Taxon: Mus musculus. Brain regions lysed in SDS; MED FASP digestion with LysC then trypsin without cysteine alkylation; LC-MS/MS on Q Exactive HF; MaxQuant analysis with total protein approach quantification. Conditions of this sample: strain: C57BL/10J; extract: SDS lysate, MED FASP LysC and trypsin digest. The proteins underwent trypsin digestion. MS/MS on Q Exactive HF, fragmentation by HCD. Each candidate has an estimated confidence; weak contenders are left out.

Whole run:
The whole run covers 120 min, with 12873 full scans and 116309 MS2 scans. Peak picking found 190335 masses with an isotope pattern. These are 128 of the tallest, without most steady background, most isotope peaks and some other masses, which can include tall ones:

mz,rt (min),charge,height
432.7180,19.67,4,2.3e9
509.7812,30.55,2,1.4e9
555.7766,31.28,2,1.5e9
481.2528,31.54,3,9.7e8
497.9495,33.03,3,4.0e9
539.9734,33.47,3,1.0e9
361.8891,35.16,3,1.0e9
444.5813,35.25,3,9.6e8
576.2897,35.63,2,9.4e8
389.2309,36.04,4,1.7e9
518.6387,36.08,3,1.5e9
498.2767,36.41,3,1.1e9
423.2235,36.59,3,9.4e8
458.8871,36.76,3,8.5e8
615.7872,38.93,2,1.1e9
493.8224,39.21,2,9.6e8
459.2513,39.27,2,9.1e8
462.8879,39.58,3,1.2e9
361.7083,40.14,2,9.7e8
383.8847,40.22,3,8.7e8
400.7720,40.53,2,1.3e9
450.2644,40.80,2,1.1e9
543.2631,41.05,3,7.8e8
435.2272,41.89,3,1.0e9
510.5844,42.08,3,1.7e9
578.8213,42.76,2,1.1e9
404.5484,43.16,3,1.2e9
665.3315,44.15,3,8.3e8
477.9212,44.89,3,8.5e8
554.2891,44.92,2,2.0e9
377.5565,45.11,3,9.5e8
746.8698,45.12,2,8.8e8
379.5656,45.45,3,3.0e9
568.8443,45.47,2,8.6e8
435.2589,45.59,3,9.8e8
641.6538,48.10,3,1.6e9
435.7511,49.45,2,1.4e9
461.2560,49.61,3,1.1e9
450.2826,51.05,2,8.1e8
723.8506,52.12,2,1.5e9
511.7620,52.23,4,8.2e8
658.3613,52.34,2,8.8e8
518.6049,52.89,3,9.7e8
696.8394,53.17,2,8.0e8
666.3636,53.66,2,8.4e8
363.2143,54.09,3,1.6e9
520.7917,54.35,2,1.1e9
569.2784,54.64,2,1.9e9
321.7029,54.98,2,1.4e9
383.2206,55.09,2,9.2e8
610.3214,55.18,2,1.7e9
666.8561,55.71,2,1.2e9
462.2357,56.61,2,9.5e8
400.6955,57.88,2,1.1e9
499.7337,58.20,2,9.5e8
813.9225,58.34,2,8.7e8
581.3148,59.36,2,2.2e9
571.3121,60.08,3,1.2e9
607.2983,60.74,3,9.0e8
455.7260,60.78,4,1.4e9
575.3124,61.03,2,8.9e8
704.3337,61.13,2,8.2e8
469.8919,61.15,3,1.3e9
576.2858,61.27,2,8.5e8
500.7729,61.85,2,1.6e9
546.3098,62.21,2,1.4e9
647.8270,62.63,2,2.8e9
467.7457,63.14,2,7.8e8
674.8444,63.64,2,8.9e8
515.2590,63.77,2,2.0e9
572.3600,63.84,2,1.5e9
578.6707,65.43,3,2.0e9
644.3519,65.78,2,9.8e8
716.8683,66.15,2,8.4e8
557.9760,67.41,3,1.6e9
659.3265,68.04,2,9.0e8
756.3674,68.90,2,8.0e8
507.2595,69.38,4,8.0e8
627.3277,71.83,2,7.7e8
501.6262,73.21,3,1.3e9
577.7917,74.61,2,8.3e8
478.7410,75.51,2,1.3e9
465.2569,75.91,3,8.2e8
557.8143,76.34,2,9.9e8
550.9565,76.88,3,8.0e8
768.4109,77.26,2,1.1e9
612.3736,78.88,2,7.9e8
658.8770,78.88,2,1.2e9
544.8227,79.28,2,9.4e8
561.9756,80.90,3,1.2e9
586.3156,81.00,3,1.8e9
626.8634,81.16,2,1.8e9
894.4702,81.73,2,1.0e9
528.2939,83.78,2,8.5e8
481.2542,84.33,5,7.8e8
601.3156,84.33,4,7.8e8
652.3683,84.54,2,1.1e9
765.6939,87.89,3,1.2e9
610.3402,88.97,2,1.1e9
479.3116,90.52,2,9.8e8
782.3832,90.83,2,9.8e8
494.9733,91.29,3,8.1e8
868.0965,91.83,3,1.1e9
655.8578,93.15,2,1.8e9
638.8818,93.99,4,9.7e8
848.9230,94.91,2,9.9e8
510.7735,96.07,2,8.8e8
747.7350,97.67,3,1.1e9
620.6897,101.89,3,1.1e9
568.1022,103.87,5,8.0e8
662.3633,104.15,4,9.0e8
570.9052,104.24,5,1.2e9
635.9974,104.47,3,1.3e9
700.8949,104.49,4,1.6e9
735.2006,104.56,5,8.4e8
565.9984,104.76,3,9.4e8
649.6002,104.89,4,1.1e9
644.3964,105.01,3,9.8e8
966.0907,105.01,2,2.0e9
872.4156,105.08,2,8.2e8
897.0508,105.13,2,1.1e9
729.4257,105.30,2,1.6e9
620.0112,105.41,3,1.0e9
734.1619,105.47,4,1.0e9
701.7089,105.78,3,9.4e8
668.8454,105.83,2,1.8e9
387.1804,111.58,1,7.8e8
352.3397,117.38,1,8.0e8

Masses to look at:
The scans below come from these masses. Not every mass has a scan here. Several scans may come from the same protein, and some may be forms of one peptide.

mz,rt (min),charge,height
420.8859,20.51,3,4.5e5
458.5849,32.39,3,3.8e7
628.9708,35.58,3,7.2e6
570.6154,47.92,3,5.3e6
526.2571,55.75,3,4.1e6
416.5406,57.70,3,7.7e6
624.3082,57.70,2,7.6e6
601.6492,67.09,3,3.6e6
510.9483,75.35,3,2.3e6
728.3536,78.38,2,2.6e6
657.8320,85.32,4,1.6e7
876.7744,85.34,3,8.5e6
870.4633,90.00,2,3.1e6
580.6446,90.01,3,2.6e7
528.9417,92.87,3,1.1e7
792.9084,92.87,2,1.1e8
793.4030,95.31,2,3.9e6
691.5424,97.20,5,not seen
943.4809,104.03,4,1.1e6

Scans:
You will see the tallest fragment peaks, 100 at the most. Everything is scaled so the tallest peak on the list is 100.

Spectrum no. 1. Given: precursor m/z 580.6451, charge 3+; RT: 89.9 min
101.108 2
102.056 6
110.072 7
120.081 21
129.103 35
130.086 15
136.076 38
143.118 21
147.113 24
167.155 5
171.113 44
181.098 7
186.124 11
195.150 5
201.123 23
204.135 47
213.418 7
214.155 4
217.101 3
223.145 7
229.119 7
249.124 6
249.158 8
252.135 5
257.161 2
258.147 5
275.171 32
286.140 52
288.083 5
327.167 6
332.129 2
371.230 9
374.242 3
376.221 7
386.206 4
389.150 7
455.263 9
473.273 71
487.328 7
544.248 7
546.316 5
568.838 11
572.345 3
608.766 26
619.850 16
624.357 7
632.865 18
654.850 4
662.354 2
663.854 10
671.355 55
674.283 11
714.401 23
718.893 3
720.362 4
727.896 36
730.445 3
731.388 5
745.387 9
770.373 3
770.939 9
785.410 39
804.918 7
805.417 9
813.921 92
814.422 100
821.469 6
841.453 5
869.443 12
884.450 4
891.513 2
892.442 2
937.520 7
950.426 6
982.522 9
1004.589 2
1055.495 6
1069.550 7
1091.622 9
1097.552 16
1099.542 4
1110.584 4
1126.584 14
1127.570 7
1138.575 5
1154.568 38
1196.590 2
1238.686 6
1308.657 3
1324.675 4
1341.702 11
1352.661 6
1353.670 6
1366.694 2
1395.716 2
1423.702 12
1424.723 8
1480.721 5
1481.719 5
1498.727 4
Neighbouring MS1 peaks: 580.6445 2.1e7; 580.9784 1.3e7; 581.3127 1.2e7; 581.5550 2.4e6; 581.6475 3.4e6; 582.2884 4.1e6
What it could be:
  LGDICFSLRYVPTAGK, probability 99%
Ions assigned:
101.108: Imm-K
120.081: Imm-F
129.103: y1-H2O
130.086: y1-NH3
136.076: Imm-Y
143.118: a2
147.113: y1
171.113: b2
186.124: y2-H2O
201.123: internal SL
204.135: y2
217.101: internal IC
229.119: internal DI
257.161: y3-H2O
258.147: a3
275.171: y3
286.140: b3
327.167: internal PTAG
332.129: internal DIC
376.221: y4
389.150: internal GDIC
455.263: y5-H2O
473.273: y5
546.316: y10++
572.345: y6
619.850: y11++
662.354: y12-H2O++
671.355: y12++
718.893: y13-H2O++
727.896: y13++
785.410: y14++
804.918: y15-H2O++
805.417: y15-H2O++ 13C
813.921: y15++
814.422: y15++ 13C
891.513: y8
1004.589: y9
1091.622: y10
1238.686: y11
1324.675: y12-NH3
1341.702: y12

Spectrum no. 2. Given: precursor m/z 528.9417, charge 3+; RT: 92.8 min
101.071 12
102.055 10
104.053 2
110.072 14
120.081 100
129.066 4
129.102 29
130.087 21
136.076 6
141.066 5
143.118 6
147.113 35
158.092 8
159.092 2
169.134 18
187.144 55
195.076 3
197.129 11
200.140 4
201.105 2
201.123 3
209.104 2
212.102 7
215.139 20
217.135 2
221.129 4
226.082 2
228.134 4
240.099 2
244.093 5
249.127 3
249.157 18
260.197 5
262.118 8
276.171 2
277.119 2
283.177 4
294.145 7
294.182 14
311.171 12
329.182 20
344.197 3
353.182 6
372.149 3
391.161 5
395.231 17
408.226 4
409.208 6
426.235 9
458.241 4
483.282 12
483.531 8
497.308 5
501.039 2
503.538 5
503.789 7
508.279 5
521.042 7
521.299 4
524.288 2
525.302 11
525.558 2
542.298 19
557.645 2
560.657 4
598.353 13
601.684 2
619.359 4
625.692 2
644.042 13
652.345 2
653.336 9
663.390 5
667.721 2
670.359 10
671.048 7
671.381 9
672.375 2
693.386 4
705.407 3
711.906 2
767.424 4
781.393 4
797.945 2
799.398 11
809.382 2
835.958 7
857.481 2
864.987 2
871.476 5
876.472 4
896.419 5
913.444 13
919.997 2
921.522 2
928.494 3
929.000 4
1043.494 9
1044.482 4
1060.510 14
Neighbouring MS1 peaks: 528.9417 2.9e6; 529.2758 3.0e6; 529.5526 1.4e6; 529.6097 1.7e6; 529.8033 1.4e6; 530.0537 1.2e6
What it could be:
  TLNPVFNEQFTFK, probability 99%
Ions assigned:
101.071: Imm-Q
102.055: Imm-E
120.081: Imm-F
129.102: y1-H2O
130.087: y1-NH3
147.113: y1
187.144: a2
197.129: b2-H2O
200.140: internal LN-CO
212.102: internal NP
215.139: b2
226.082: internal NE-H2O
228.134: internal LN
244.093: internal NE
262.118: internal FN
276.171: y2-H2O
294.182: y2
311.171: b3-H2O
329.182: b3
344.197: internal PVF
372.149: internal NEQ
391.161: internal FNE
395.231: y3
408.226: b4-H2O
409.208: b4-NH3
426.235: b4
458.241: internal NPVF
497.308: a5
508.279: b5-NH3
524.288: y4-H2O
525.302: b5
542.298: y4
652.345: y5-H2O
653.336: y5-NH3
670.359: y5
672.375: b6
781.393: y6-H2O
799.398: y6
896.419: y7-NH3
913.444: y7
1043.494: y8-NH3
1060.510: y8

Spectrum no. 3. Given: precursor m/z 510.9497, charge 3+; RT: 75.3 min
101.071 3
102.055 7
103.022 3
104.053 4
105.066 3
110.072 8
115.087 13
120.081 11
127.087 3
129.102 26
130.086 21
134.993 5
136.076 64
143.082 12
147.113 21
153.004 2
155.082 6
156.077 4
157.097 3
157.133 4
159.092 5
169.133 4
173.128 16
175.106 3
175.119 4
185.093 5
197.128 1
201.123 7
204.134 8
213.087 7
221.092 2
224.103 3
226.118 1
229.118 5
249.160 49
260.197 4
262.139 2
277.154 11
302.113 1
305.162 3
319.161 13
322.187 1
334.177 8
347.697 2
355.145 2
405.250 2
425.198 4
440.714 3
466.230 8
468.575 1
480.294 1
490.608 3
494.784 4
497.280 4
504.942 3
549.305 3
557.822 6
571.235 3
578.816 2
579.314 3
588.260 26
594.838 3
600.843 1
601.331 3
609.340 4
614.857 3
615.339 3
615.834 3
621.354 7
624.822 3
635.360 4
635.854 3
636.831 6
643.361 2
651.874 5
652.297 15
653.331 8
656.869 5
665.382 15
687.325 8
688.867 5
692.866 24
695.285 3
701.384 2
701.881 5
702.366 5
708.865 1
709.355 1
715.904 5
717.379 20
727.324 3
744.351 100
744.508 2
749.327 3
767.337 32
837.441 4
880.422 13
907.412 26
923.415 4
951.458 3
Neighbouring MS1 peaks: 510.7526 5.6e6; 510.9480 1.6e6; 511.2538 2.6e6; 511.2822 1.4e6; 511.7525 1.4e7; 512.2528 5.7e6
What it could be:
  (-17.03)-QRVIELDRYLDK, probability 98%
Ions assigned:
101.071: Imm-Q
102.055: Imm-E
129.102: y1-H2O
130.086: y1-NH3
136.076: Imm-Y
147.113: y1
262.139: y2
347.697: y5++
480.294: b4
497.280: b8++
504.942: precursor-H2O+++
578.816: b9++
579.314: b9++ 13C
609.340: b5
635.360: b10++
692.866: b11++
701.384: y11-H2O++
701.881: y11-NH3++
837.441: b7
Probable second peptide in the scan: LYGVYCFR, 2+, precursor 510.75. Ions: y1 175.119, b2 277.154, y2 322.187, b3 334.177, y3 425.198, y4 588.260, y5 687.325, y6 744.351, y7 907.412

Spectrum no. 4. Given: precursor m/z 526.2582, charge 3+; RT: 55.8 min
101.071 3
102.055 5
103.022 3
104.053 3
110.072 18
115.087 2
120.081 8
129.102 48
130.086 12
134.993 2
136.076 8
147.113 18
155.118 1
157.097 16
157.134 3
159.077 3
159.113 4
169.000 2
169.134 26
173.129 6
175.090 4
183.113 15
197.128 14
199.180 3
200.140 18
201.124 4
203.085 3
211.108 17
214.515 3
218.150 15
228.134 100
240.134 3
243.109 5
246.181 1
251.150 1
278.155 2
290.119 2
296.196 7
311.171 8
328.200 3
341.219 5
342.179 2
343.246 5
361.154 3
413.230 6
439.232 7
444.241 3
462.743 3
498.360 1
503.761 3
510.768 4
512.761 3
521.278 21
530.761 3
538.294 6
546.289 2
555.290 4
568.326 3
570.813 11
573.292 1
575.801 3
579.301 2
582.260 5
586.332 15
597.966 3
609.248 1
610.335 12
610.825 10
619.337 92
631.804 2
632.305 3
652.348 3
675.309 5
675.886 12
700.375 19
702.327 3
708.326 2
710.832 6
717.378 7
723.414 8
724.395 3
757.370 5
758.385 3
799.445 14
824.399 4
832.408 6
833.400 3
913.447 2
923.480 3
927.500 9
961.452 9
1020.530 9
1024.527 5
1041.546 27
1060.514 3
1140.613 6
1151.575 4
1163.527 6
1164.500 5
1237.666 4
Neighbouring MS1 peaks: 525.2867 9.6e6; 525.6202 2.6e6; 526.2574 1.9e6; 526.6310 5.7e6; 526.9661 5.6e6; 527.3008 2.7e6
What it could be:
  GVASVCVEDWNNRK, probability 99%
Ions assigned:
102.055: Imm-E
129.102: a2
130.086: y1-NH3
147.113: y1
157.097: b2
200.140: a3
228.134: b3
290.119: internal SVC
361.154: internal ASVC
530.761: y8++
582.260: y9++
631.804: y10++
675.309: y11++
702.327: y12-NH3++
710.832: y12++
717.378: y5
832.408: y6
961.452: y7
1060.514: y8
1163.527: y9
Probable second peptide in the scan: LNIPVNQVNPRDAK, 3+, precursor 526.63. Ions: y2 218.150, b3 341.219, y5 586.332, y6 700.375, y7 799.445, y8 927.500, y9 1041.546, y10 1140.613, y11 1237.666

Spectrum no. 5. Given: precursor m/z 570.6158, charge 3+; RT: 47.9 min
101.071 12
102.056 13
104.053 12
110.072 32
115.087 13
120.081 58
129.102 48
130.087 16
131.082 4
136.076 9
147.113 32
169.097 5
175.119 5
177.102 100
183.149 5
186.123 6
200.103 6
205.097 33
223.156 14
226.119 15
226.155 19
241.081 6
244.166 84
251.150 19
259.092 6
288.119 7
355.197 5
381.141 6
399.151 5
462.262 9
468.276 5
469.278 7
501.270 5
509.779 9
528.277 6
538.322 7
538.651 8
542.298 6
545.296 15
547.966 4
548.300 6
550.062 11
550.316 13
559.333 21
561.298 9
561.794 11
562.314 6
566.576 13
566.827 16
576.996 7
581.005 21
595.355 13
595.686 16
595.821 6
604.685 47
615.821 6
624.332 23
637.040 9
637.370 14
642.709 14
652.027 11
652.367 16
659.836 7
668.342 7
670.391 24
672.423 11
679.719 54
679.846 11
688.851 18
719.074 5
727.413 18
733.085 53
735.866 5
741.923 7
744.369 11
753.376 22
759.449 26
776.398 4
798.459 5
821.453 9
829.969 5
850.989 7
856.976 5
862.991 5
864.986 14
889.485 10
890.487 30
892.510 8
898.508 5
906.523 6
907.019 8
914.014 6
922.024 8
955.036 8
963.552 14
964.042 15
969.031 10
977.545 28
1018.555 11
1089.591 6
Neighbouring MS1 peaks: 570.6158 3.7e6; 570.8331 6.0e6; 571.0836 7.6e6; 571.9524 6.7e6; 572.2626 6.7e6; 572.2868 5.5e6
What it could be:
  GFEEGTAQMSLGQRAK, probability 99%
Ions assigned:
101.071: Imm-Q
102.056: Imm-E
104.053: Imm-M
120.081: Imm-F
129.102: y1-H2O
130.087: y1-NH3
147.113: y1
177.102: a2
205.097: b2
288.119: internal EGT
501.270: y9-NH3++
509.779: y9++
542.298: y5-NH3
545.296: y10++
559.333: y5
595.821: y11++
615.821: y12-NH3++
624.332: y12++
672.423: y6
679.846: y13-H2O++
688.851: y13++
744.369: y14-H2O++
753.376: y14++
759.449: y7
890.487: y8
1018.555: y9
1089.591: y10

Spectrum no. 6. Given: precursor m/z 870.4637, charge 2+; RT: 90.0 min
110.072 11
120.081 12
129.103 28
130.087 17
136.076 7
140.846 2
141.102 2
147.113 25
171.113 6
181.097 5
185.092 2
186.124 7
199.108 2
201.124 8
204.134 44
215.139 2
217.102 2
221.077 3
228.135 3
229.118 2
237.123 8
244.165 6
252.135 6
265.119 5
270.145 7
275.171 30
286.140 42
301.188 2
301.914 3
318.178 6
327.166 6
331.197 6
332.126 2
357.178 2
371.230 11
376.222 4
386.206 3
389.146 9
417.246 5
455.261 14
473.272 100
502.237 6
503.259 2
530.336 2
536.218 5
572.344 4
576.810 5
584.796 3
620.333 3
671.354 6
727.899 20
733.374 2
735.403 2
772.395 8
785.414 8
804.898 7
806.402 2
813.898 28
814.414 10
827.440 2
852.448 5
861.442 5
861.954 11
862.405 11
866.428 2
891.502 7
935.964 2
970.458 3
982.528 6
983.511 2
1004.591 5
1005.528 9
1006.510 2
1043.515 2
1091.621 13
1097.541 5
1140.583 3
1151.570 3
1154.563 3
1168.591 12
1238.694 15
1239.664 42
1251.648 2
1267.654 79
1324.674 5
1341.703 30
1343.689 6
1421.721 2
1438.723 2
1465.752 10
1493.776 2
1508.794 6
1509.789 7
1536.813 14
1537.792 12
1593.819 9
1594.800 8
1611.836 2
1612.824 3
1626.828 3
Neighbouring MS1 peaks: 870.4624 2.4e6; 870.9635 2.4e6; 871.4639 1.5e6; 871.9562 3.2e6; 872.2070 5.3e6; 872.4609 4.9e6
Same neutral mass as scan 1, in a different charge state and at about the same time. The peaks in common include scan 1's y8, y9, y10, y11, y12, y12++, y13++ and y14++.
What it could be:
  LGDICFSLRYVPTAGK, probability 99%
Ions assigned:
120.081: Imm-F
129.103: y1-H2O
130.087: y1-NH3
136.076: Imm-Y
147.113: y1
171.113: b2
181.097: internal PT-H2O
186.124: y2-H2O
199.108: internal PT
201.124: internal SL
204.134: y2
217.102: internal IC
229.118: internal DI
252.135: internal PTA-H2O
270.145: internal PTA
275.171: y3
286.140: b3
327.166: internal PTAG
332.126: internal DIC
376.222: y4
455.261: y5-H2O
473.272: y5
502.237: b5
503.259: b9++
572.344: y6
584.796: b10++
671.354: y12++
727.899: y13++
733.374: b13++
735.403: y7
785.414: y14++
861.442: precursor-H2O++
861.954: precursor-NH3++
891.502: y8
1004.591: y9
1005.528: b9
1091.621: y10
1140.583: a10
1151.570: b10-NH3
1168.591: b10
1238.694: y11
1239.664: a11
1267.654: b11
1324.674: y12-NH3
1341.703: y12
1465.752: b13
1508.794: a14
1509.789: a14 13C
1536.813: b14
1593.819: b15
1626.828: y15

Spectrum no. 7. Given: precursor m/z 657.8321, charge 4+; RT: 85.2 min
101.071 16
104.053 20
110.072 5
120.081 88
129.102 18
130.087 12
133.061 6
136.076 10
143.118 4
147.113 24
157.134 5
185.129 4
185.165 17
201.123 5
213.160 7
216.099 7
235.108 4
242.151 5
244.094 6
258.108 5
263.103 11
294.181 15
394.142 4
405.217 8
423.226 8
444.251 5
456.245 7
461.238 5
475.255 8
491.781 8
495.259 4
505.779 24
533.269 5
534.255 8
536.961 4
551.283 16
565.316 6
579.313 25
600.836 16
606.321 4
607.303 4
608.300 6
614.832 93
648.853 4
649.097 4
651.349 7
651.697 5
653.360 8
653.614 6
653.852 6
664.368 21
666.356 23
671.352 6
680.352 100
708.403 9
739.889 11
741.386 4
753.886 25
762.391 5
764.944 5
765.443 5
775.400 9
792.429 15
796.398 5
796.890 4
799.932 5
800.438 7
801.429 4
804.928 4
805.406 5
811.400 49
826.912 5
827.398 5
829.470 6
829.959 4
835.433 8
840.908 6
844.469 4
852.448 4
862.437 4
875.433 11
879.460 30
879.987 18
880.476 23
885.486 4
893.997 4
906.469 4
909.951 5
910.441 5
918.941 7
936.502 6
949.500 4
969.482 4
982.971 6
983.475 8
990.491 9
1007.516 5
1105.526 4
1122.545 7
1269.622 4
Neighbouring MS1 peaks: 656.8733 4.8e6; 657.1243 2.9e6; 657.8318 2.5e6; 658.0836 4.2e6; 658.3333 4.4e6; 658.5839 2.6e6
What it could be:
  RPQRATSNVFAMFDQSQIQEFK, probability 99%
Ions assigned:
101.071: Imm-Q
104.053: Imm-M
120.081: Imm-F
129.102: y1-H2O
130.087: y1-NH3
147.113: y1
216.099: internal QS
235.108: internal FD-CO
242.151: internal QI
244.094: internal DQ
258.108: internal QE
263.103: internal FD
294.181: y2
394.142: internal MFD
405.217: y3-H2O
423.226: y3
456.245: b8++
495.259: y8-H2O++
505.779: b9++
533.269: y4-H2O
534.255: y4-NH3
551.283: y4
579.313: b10++
606.321: b11-NH3++
614.832: b11++
664.368: y5
671.352: b12-H2O++
680.352: b12++
753.886: b13++
775.400: y6-NH3
792.429: y6
811.400: b14++
862.437: y7-NH3
875.433: b15++
879.460: y7
910.441: b16-NH3++
918.941: b16++
982.971: b17++
983.475: b17++ 13C
990.491: y8-NH3
1007.516: y8
1105.526: y9-NH3
1122.545: y9
1269.622: y10

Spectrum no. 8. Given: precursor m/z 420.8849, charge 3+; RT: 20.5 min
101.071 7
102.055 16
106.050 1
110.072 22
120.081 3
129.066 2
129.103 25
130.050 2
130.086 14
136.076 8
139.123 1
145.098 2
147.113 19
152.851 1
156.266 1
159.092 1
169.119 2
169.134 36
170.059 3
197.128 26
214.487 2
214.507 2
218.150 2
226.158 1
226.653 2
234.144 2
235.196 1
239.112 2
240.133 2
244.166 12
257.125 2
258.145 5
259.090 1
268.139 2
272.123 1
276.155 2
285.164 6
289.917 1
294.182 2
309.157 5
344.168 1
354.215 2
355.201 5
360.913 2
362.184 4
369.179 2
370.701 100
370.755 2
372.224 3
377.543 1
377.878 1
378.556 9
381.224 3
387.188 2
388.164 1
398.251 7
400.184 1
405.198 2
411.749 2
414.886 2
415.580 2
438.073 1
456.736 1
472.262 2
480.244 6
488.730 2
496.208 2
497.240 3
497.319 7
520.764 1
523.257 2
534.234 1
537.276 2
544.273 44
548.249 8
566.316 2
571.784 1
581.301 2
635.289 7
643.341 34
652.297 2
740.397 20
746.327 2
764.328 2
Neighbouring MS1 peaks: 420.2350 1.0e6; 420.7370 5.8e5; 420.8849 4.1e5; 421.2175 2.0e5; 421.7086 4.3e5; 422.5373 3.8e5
What it could be:
  QRLVETEEEK, probability 99%
Ions assigned:
101.071: a1
102.055: Imm-E
129.103: y1-H2O
130.086: y1-NH3
147.113: y1
258.145: y2-H2O
268.139: b2-NH3
276.155: y2
285.164: b2
355.201: b6-H2O++
381.224: b3-NH3
387.188: y3-H2O
398.251: b3
405.198: y3
414.886: precursor-H2O+++
497.319: b4
534.234: y4
635.289: y5
746.327: y6-H2O
764.328: y6

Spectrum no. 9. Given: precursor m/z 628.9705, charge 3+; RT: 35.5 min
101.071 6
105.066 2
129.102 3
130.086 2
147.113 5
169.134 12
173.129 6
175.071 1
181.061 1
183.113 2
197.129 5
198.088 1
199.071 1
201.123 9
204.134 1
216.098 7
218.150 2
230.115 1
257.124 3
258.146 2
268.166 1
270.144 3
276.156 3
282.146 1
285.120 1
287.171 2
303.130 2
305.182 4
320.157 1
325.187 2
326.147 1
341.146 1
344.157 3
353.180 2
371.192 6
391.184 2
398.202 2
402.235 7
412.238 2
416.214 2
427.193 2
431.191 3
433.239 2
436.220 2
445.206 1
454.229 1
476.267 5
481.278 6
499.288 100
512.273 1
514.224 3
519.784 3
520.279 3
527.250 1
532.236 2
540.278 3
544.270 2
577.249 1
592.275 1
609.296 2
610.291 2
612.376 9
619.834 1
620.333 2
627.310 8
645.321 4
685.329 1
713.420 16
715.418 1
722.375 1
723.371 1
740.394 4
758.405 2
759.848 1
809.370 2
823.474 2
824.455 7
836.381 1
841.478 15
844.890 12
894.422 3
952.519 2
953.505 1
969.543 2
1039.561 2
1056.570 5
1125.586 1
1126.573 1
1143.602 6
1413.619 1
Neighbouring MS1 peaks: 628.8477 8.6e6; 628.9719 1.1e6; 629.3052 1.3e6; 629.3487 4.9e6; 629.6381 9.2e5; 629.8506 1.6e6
What it could be:
  PVAVNREDQGLEADDEK, probability 98%
Ions assigned:
101.071: Imm-Q
129.102: y1-H2O
130.086: y1-NH3
147.113: y1
169.134: a2
197.129: b2
258.146: y2-H2O
268.166: b3
276.156: y2
391.184: y3
481.278: b5
577.249: y5
809.370: y14++
836.381: y15-NH3++
844.890: y15++
894.422: y16++

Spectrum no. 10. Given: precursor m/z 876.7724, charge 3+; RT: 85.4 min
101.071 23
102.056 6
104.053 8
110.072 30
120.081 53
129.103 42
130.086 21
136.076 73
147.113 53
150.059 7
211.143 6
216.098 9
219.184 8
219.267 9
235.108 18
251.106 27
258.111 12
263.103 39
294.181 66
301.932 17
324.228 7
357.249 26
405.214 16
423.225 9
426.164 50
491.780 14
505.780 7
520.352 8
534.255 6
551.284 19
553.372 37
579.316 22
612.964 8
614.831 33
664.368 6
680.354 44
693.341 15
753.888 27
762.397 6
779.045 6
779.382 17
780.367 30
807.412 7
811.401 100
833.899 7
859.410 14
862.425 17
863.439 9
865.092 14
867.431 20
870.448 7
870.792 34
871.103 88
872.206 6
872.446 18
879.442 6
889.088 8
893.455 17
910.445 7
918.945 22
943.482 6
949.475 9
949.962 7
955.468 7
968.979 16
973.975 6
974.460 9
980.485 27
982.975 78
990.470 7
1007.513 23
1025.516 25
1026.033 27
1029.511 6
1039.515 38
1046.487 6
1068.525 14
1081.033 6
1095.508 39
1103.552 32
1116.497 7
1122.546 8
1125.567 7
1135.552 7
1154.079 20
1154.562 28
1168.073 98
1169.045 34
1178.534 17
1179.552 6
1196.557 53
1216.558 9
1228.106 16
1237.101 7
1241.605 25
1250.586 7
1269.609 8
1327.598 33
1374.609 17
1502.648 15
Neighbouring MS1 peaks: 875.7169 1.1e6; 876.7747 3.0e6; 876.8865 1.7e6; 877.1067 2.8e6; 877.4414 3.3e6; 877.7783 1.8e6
Same neutral mass as scan 7, at another charge and at about the same time. Recurring here: scan 7's y1, y2, y3, y4, y5, y8, y9 and y10.
What it could be:
  RPQRATSNVFAMFDQSQIQEFK, probability 99%
Ions assigned:
101.071: Imm-Q
102.056: Imm-E
104.053: Imm-M
120.081: Imm-F
129.103: y1-H2O
130.086: y1-NH3
147.113: y1
216.098: internal QS
235.108: internal FD-CO
258.111: internal QE
263.103: internal FD
294.181: y2
405.214: y3-H2O
423.225: y3
505.780: b9++
534.255: y4-NH3
551.284: y4
579.316: b10++
614.831: b11++
664.368: y5
680.354: b12++
753.888: b13++
811.401: b14++
859.410: y14++
862.425: y7-NH3
871.103: precursor-NH3+++
910.445: b16-NH3++
918.945: b16++
973.975: b17-H2O++
974.460: b17-NH3++
982.975: b17++
1007.513: y8
1039.515: b18++
1103.552: b19++
1122.546: y9
1168.073: b20++
1179.552: y20-NH3++
1228.106: y21-NH3++
1241.605: b21++
1269.609: y10

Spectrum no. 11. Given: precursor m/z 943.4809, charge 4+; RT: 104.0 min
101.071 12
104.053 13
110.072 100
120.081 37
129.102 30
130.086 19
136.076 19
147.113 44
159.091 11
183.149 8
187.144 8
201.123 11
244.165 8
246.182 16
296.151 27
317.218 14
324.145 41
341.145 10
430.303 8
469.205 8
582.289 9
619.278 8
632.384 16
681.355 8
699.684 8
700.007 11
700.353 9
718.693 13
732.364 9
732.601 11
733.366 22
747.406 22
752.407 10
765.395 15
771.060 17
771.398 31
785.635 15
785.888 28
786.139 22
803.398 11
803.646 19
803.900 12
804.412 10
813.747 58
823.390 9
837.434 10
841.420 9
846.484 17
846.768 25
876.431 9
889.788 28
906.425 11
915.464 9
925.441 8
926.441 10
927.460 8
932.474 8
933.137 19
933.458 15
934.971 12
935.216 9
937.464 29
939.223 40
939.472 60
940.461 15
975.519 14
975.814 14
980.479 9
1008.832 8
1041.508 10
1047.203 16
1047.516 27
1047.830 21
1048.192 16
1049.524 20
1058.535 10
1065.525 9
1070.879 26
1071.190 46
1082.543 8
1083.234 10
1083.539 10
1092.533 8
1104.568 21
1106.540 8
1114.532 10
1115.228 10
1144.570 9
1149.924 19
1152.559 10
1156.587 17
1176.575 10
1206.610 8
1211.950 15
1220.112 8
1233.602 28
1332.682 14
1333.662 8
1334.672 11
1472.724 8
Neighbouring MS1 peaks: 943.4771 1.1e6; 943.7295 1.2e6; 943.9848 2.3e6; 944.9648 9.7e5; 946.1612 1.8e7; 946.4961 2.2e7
What it could be:
  HWSDMLANPRRPIAQWHTLQVEEEVDAMLAVK, probability 99%
Ions assigned:
101.071: Imm-Q
104.053: Imm-M
110.072: Imm-H
129.102: y1-H2O
130.086: y1-NH3
147.113: y1
159.091: Imm-W
246.182: y2
296.151: a2
317.218: y3
324.145: b2
430.303: y4
469.205: b8-H2O++
632.384: y6
699.684: b17+++
733.366: b18+++
747.406: y7
771.060: b19+++
771.398: b19+++ 13C
813.747: b20+++
846.484: y8
846.768: b21+++
889.788: b22+++
939.223: precursor-NH3++++
939.472: precursor-NH3++++ 13C
975.519: y9
975.814: b24+++
980.479: b16++
1008.832: b25+++
1104.568: y10
1114.532: b28+++
1149.924: y30+++
1211.950: y31+++
1220.112: b20++
1233.602: y11
1332.682: y12

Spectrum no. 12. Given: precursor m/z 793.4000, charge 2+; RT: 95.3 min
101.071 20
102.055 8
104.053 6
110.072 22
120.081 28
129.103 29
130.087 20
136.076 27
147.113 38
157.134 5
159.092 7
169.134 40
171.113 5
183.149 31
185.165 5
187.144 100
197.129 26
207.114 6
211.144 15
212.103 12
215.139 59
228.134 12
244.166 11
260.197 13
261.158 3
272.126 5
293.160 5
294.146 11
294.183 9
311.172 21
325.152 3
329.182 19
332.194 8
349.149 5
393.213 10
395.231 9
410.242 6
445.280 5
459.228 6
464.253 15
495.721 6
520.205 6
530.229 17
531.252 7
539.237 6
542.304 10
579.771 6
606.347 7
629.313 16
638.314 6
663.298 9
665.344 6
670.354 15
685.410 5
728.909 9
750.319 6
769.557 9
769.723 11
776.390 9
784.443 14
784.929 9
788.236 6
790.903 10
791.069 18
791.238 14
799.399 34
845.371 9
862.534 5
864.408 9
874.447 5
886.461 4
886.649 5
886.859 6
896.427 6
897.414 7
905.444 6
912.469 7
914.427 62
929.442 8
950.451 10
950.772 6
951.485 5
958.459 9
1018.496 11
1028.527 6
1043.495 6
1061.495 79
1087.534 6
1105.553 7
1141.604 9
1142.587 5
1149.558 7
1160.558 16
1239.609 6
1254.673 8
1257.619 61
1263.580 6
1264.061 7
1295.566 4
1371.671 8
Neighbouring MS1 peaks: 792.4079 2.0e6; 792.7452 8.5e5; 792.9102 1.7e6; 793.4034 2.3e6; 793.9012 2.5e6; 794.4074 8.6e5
Relative to scan 2, the neutral mass is about 0.98 Da heavier. The peaks in common include that scan's b2, b3, y1, y2, y3, y4, y5 and y6. Moved by the same mass: that scan's y7 to 914.427, y8 to 1061.495.
What it could be:
  TLNPVFN(+0.98)EQFTFK, probability 99%
Ions assigned:
101.071: Imm-Q
102.055: Imm-E
120.081: Imm-F
129.103: y1-H2O
130.087: y1-NH3
147.113: y1
187.144: a2
197.129: b2-H2O
212.103: internal NP
215.139: b2
228.134: internal LN
294.183: y2
311.172: b3-H2O
329.182: b3
395.231: y3
459.228: internal PVFN(+0.98)
520.205: internal FN(+0.98)EQ
531.252: y8++
542.304: y4
629.313: y10++
670.354: y5
799.399: y6
914.427: y7
1061.495: y8
1160.558: y9
1239.609: y10-H2O
1257.619: y10
1371.671: y11

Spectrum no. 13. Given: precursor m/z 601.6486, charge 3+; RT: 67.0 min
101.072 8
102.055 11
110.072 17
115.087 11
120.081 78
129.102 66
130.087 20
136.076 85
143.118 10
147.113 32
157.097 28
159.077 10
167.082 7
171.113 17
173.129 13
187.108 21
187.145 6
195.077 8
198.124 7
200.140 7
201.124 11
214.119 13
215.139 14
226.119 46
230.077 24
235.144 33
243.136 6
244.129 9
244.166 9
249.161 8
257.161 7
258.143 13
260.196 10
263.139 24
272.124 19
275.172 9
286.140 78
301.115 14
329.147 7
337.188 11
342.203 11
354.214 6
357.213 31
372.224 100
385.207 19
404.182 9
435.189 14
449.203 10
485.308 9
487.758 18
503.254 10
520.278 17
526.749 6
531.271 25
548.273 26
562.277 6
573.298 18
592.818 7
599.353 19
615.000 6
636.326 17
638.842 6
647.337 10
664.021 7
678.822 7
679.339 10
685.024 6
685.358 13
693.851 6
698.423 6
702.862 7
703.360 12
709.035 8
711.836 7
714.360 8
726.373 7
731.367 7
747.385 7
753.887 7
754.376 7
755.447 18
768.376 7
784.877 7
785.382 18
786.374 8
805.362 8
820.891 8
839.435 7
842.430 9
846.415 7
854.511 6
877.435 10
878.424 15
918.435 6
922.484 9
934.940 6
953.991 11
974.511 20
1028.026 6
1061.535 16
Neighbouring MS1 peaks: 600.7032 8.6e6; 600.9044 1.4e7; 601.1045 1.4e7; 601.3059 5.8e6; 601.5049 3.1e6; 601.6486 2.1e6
What it could be:
  GVEIETISPGDGRTFPK, probability 99%
Ions assigned:
102.055: Imm-E
120.081: Imm-F
129.102: a2
130.087: y1-NH3
147.113: y1
157.097: b2
230.077: internal GDG
244.166: y2
258.143: a3
286.140: b3
342.203: internal VEI
487.758: y9++
531.271: y10++
693.851: y13-H2O++
702.862: y13++
703.360: y13++ 13C
974.511: y9
1061.535: y10
Probable second peptide in the scan: LGDVYVNDAFGTAHRAHSSM(+15.99)VGVNLPQK, 5+, precursor 600.70. Ions: b2 171.113, y2 275.172, y3 372.224, b4 385.207, y4 485.308, b5 548.273, y5 599.353, b6 647.337, y6 698.423, y8 854.511

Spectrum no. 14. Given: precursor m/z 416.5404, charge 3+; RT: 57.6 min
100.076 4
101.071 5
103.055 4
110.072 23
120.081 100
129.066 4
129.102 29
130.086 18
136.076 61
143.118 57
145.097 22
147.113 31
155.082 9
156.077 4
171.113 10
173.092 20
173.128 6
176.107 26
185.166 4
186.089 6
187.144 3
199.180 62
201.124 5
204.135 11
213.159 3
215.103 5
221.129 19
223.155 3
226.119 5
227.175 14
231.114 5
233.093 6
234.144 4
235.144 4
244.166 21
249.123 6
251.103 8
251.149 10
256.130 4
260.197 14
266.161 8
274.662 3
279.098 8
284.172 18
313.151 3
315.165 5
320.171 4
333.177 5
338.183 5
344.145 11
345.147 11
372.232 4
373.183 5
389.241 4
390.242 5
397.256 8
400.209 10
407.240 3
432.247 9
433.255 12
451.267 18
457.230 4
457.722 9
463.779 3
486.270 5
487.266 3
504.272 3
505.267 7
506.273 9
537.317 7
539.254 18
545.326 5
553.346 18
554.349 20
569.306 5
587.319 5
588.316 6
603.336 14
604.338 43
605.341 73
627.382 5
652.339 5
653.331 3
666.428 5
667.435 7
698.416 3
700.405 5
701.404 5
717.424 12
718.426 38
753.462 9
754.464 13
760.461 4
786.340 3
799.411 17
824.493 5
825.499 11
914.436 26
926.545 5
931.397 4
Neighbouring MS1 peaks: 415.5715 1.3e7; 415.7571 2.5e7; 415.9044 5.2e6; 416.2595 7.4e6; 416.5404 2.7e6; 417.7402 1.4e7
What it could be:
  AVYDFDRFSK, probability 99%
Ions assigned:
120.081: Imm-F
129.102: y1-H2O
130.086: y1-NH3
136.076: Imm-Y
143.118: a2
147.113: y1
171.113: b2
234.144: y2
400.209: y6++
457.722: y7++
537.317: y4
539.254: y8++
652.339: y5
799.411: y6
914.436: y7

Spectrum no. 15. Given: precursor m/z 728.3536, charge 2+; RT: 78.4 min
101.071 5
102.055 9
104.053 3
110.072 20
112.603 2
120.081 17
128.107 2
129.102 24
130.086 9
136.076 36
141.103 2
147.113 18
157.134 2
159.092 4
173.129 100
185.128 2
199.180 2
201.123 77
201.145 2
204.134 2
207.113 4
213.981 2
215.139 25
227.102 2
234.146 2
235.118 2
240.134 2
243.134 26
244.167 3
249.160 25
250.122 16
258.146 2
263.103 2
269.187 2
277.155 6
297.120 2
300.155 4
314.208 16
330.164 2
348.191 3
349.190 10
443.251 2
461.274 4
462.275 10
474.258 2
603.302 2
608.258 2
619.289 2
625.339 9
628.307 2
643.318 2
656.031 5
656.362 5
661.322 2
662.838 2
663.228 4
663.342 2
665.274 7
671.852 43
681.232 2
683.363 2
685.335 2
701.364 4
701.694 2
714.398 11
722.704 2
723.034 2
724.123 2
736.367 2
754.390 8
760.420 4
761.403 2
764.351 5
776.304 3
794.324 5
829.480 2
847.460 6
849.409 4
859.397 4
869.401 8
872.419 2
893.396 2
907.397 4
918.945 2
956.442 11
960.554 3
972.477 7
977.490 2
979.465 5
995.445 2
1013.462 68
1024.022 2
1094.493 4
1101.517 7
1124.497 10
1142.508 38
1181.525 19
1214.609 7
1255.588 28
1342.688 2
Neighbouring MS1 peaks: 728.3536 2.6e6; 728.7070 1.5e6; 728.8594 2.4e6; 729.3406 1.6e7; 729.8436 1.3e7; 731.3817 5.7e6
What it could be:
  SILEGSDEYLVCK, probability 99%
Ions assigned:
102.055: Imm-E
129.102: y1-H2O
130.086: y1-NH3
136.076: Imm-Y
147.113: y1
173.129: a2
201.123: b2
215.139: internal LE-CO
243.134: internal LE
249.160: internal YL-CO
250.122: y2
277.155: internal YL
300.155: internal LEG
314.208: b3
349.190: y3
443.251: b4
462.275: y4
619.289: y11-H2O++
625.339: y5
736.367: y6-H2O
869.401: y7
956.442: y8
995.445: y9-H2O
1013.462: y9
1124.497: y10-H2O
1142.508: y10
1255.588: y11

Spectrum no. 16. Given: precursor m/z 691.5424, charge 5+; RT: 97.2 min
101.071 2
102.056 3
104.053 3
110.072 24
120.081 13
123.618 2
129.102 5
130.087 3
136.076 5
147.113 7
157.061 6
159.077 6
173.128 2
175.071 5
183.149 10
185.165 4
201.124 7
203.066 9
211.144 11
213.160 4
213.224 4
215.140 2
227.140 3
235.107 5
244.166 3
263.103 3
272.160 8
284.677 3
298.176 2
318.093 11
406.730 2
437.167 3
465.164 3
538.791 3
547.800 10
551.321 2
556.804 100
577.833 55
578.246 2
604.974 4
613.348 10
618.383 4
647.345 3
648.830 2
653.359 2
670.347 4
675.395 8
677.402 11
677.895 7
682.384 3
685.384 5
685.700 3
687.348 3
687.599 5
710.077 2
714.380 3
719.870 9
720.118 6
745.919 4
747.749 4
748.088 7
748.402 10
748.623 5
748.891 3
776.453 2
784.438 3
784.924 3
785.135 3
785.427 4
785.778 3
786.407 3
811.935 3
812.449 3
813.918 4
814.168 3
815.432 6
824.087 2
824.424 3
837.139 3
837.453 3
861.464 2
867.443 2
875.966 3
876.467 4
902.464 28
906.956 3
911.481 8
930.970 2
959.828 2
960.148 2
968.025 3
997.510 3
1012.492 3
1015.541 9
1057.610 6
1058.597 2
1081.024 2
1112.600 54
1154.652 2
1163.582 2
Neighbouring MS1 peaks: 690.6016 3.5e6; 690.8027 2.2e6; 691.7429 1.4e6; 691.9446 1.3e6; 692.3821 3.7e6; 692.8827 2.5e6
What it could be:
  SDDFLLGNHGYDNALAEMHPIFLAHGPAFRK, probability 90%
Ions assigned:
102.056: Imm-E
104.053: Imm-M
110.072: Imm-H
120.081: Imm-F
129.102: y1-H2O
130.087: y1-NH3
136.076: Imm-Y
147.113: y1
175.071: a2
203.066: b2
318.093: b3
406.730: y7++
437.167: a4
465.164: b4
578.246: b5
675.395: y6
745.919: y13++
812.449: y7
867.443: y15-NH3++
875.966: y15++
876.467: y15++ 13C
911.481: y16++
968.025: y17++
Probable second peptide in the scan: TGLPLSTYFSAVK, 2+, precursor 692.38. Ions: b2 159.077, b3 272.160, y5 551.321, y6 714.380, y7 815.432, y8 902.464, y9 1015.541, y10 1112.600

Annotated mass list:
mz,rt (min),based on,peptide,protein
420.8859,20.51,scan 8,QRLVETEEEK,Rabgap1l (or a close relative)
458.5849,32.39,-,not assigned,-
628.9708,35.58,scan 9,PVAVNREDQGLEADDEK,Rabgap1l (or a close relative)
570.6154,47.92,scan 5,GFEEGTAQMSLGQRAK,Fkbp1b
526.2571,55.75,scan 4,GVASVCVEDWNNRK,Ighm
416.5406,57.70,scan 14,AVYDFDRFSK,Syt1
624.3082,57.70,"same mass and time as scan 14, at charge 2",AVYDFDRFSK,Syt1
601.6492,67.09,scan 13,GVEIETISPGDGRTFPK,Fkbp1b
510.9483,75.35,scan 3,(-17.03)-QRVIELDRYLDK,Enpp5
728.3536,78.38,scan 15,SILEGSDEYLVCK,Ighm
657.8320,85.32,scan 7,RPQRATSNVFAMFDQSQIQEFK,Myl12b (or a close relative)
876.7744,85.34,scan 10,RPQRATSNVFAMFDQSQIQEFK,Myl12b (or a close relative)
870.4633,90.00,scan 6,LGDICFSLRYVPTAGK,Syt1 (or a close relative)
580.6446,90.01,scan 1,LGDICFSLRYVPTAGK,Syt1 (or a close relative)
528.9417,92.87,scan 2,TLNPVFNEQFTFK,Syt1
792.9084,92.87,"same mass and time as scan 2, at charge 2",TLNPVFNEQFTFK,Syt1
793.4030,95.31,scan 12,TLNPVFN(+0.98)EQFTFK,Syt1
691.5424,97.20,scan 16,SDDFLLGNHGYDNALAEMHPIFLAHGPAFRK,Enpp5
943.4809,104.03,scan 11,HWSDMLANPRRPIAQWHTLQVEEEVDAMLAVK,Syt1

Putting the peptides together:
- Scans 1, 2, 6, 11, 12 and 14: 4 peptides of Synaptotagmin-1 (Syt1, P46096). These scans cover residues 201-213, 227-236, 273-288 and 389-420 of its 421 residues. 1 of the peptides could also come from a close relative.
- Scans 3 and 16: 2 peptides of Ectonucleotide pyrophosphatase/phosphodiesterase family member 5 (Enpp5, Q9EQG7). These scans cover residues 247-258 and 331-361 of its 477 residues.
- Scans 4 and 15: 2 peptides of Immunoglobulin heavy constant mu (Ighm, P01872). These scans cover residues 77-89 and 287-300 of its 454 residues.
- Scans 5 and 13: 2 peptides of Peptidyl-prolyl cis-trans isomerase FKBP1B (Fkbp1b, Q9Z2I2). These scans cover residues 2-18 and 59-74 of its 108 residues.
- Scans 8 and 9: 2 peptides of Isoform 3 of Rab GTPase-activating protein 1-like (Rabgap1l, A6H6A9-3). These scans cover residues 184-193 and 275-291 of its 370 residues. Each could also come from a close relative.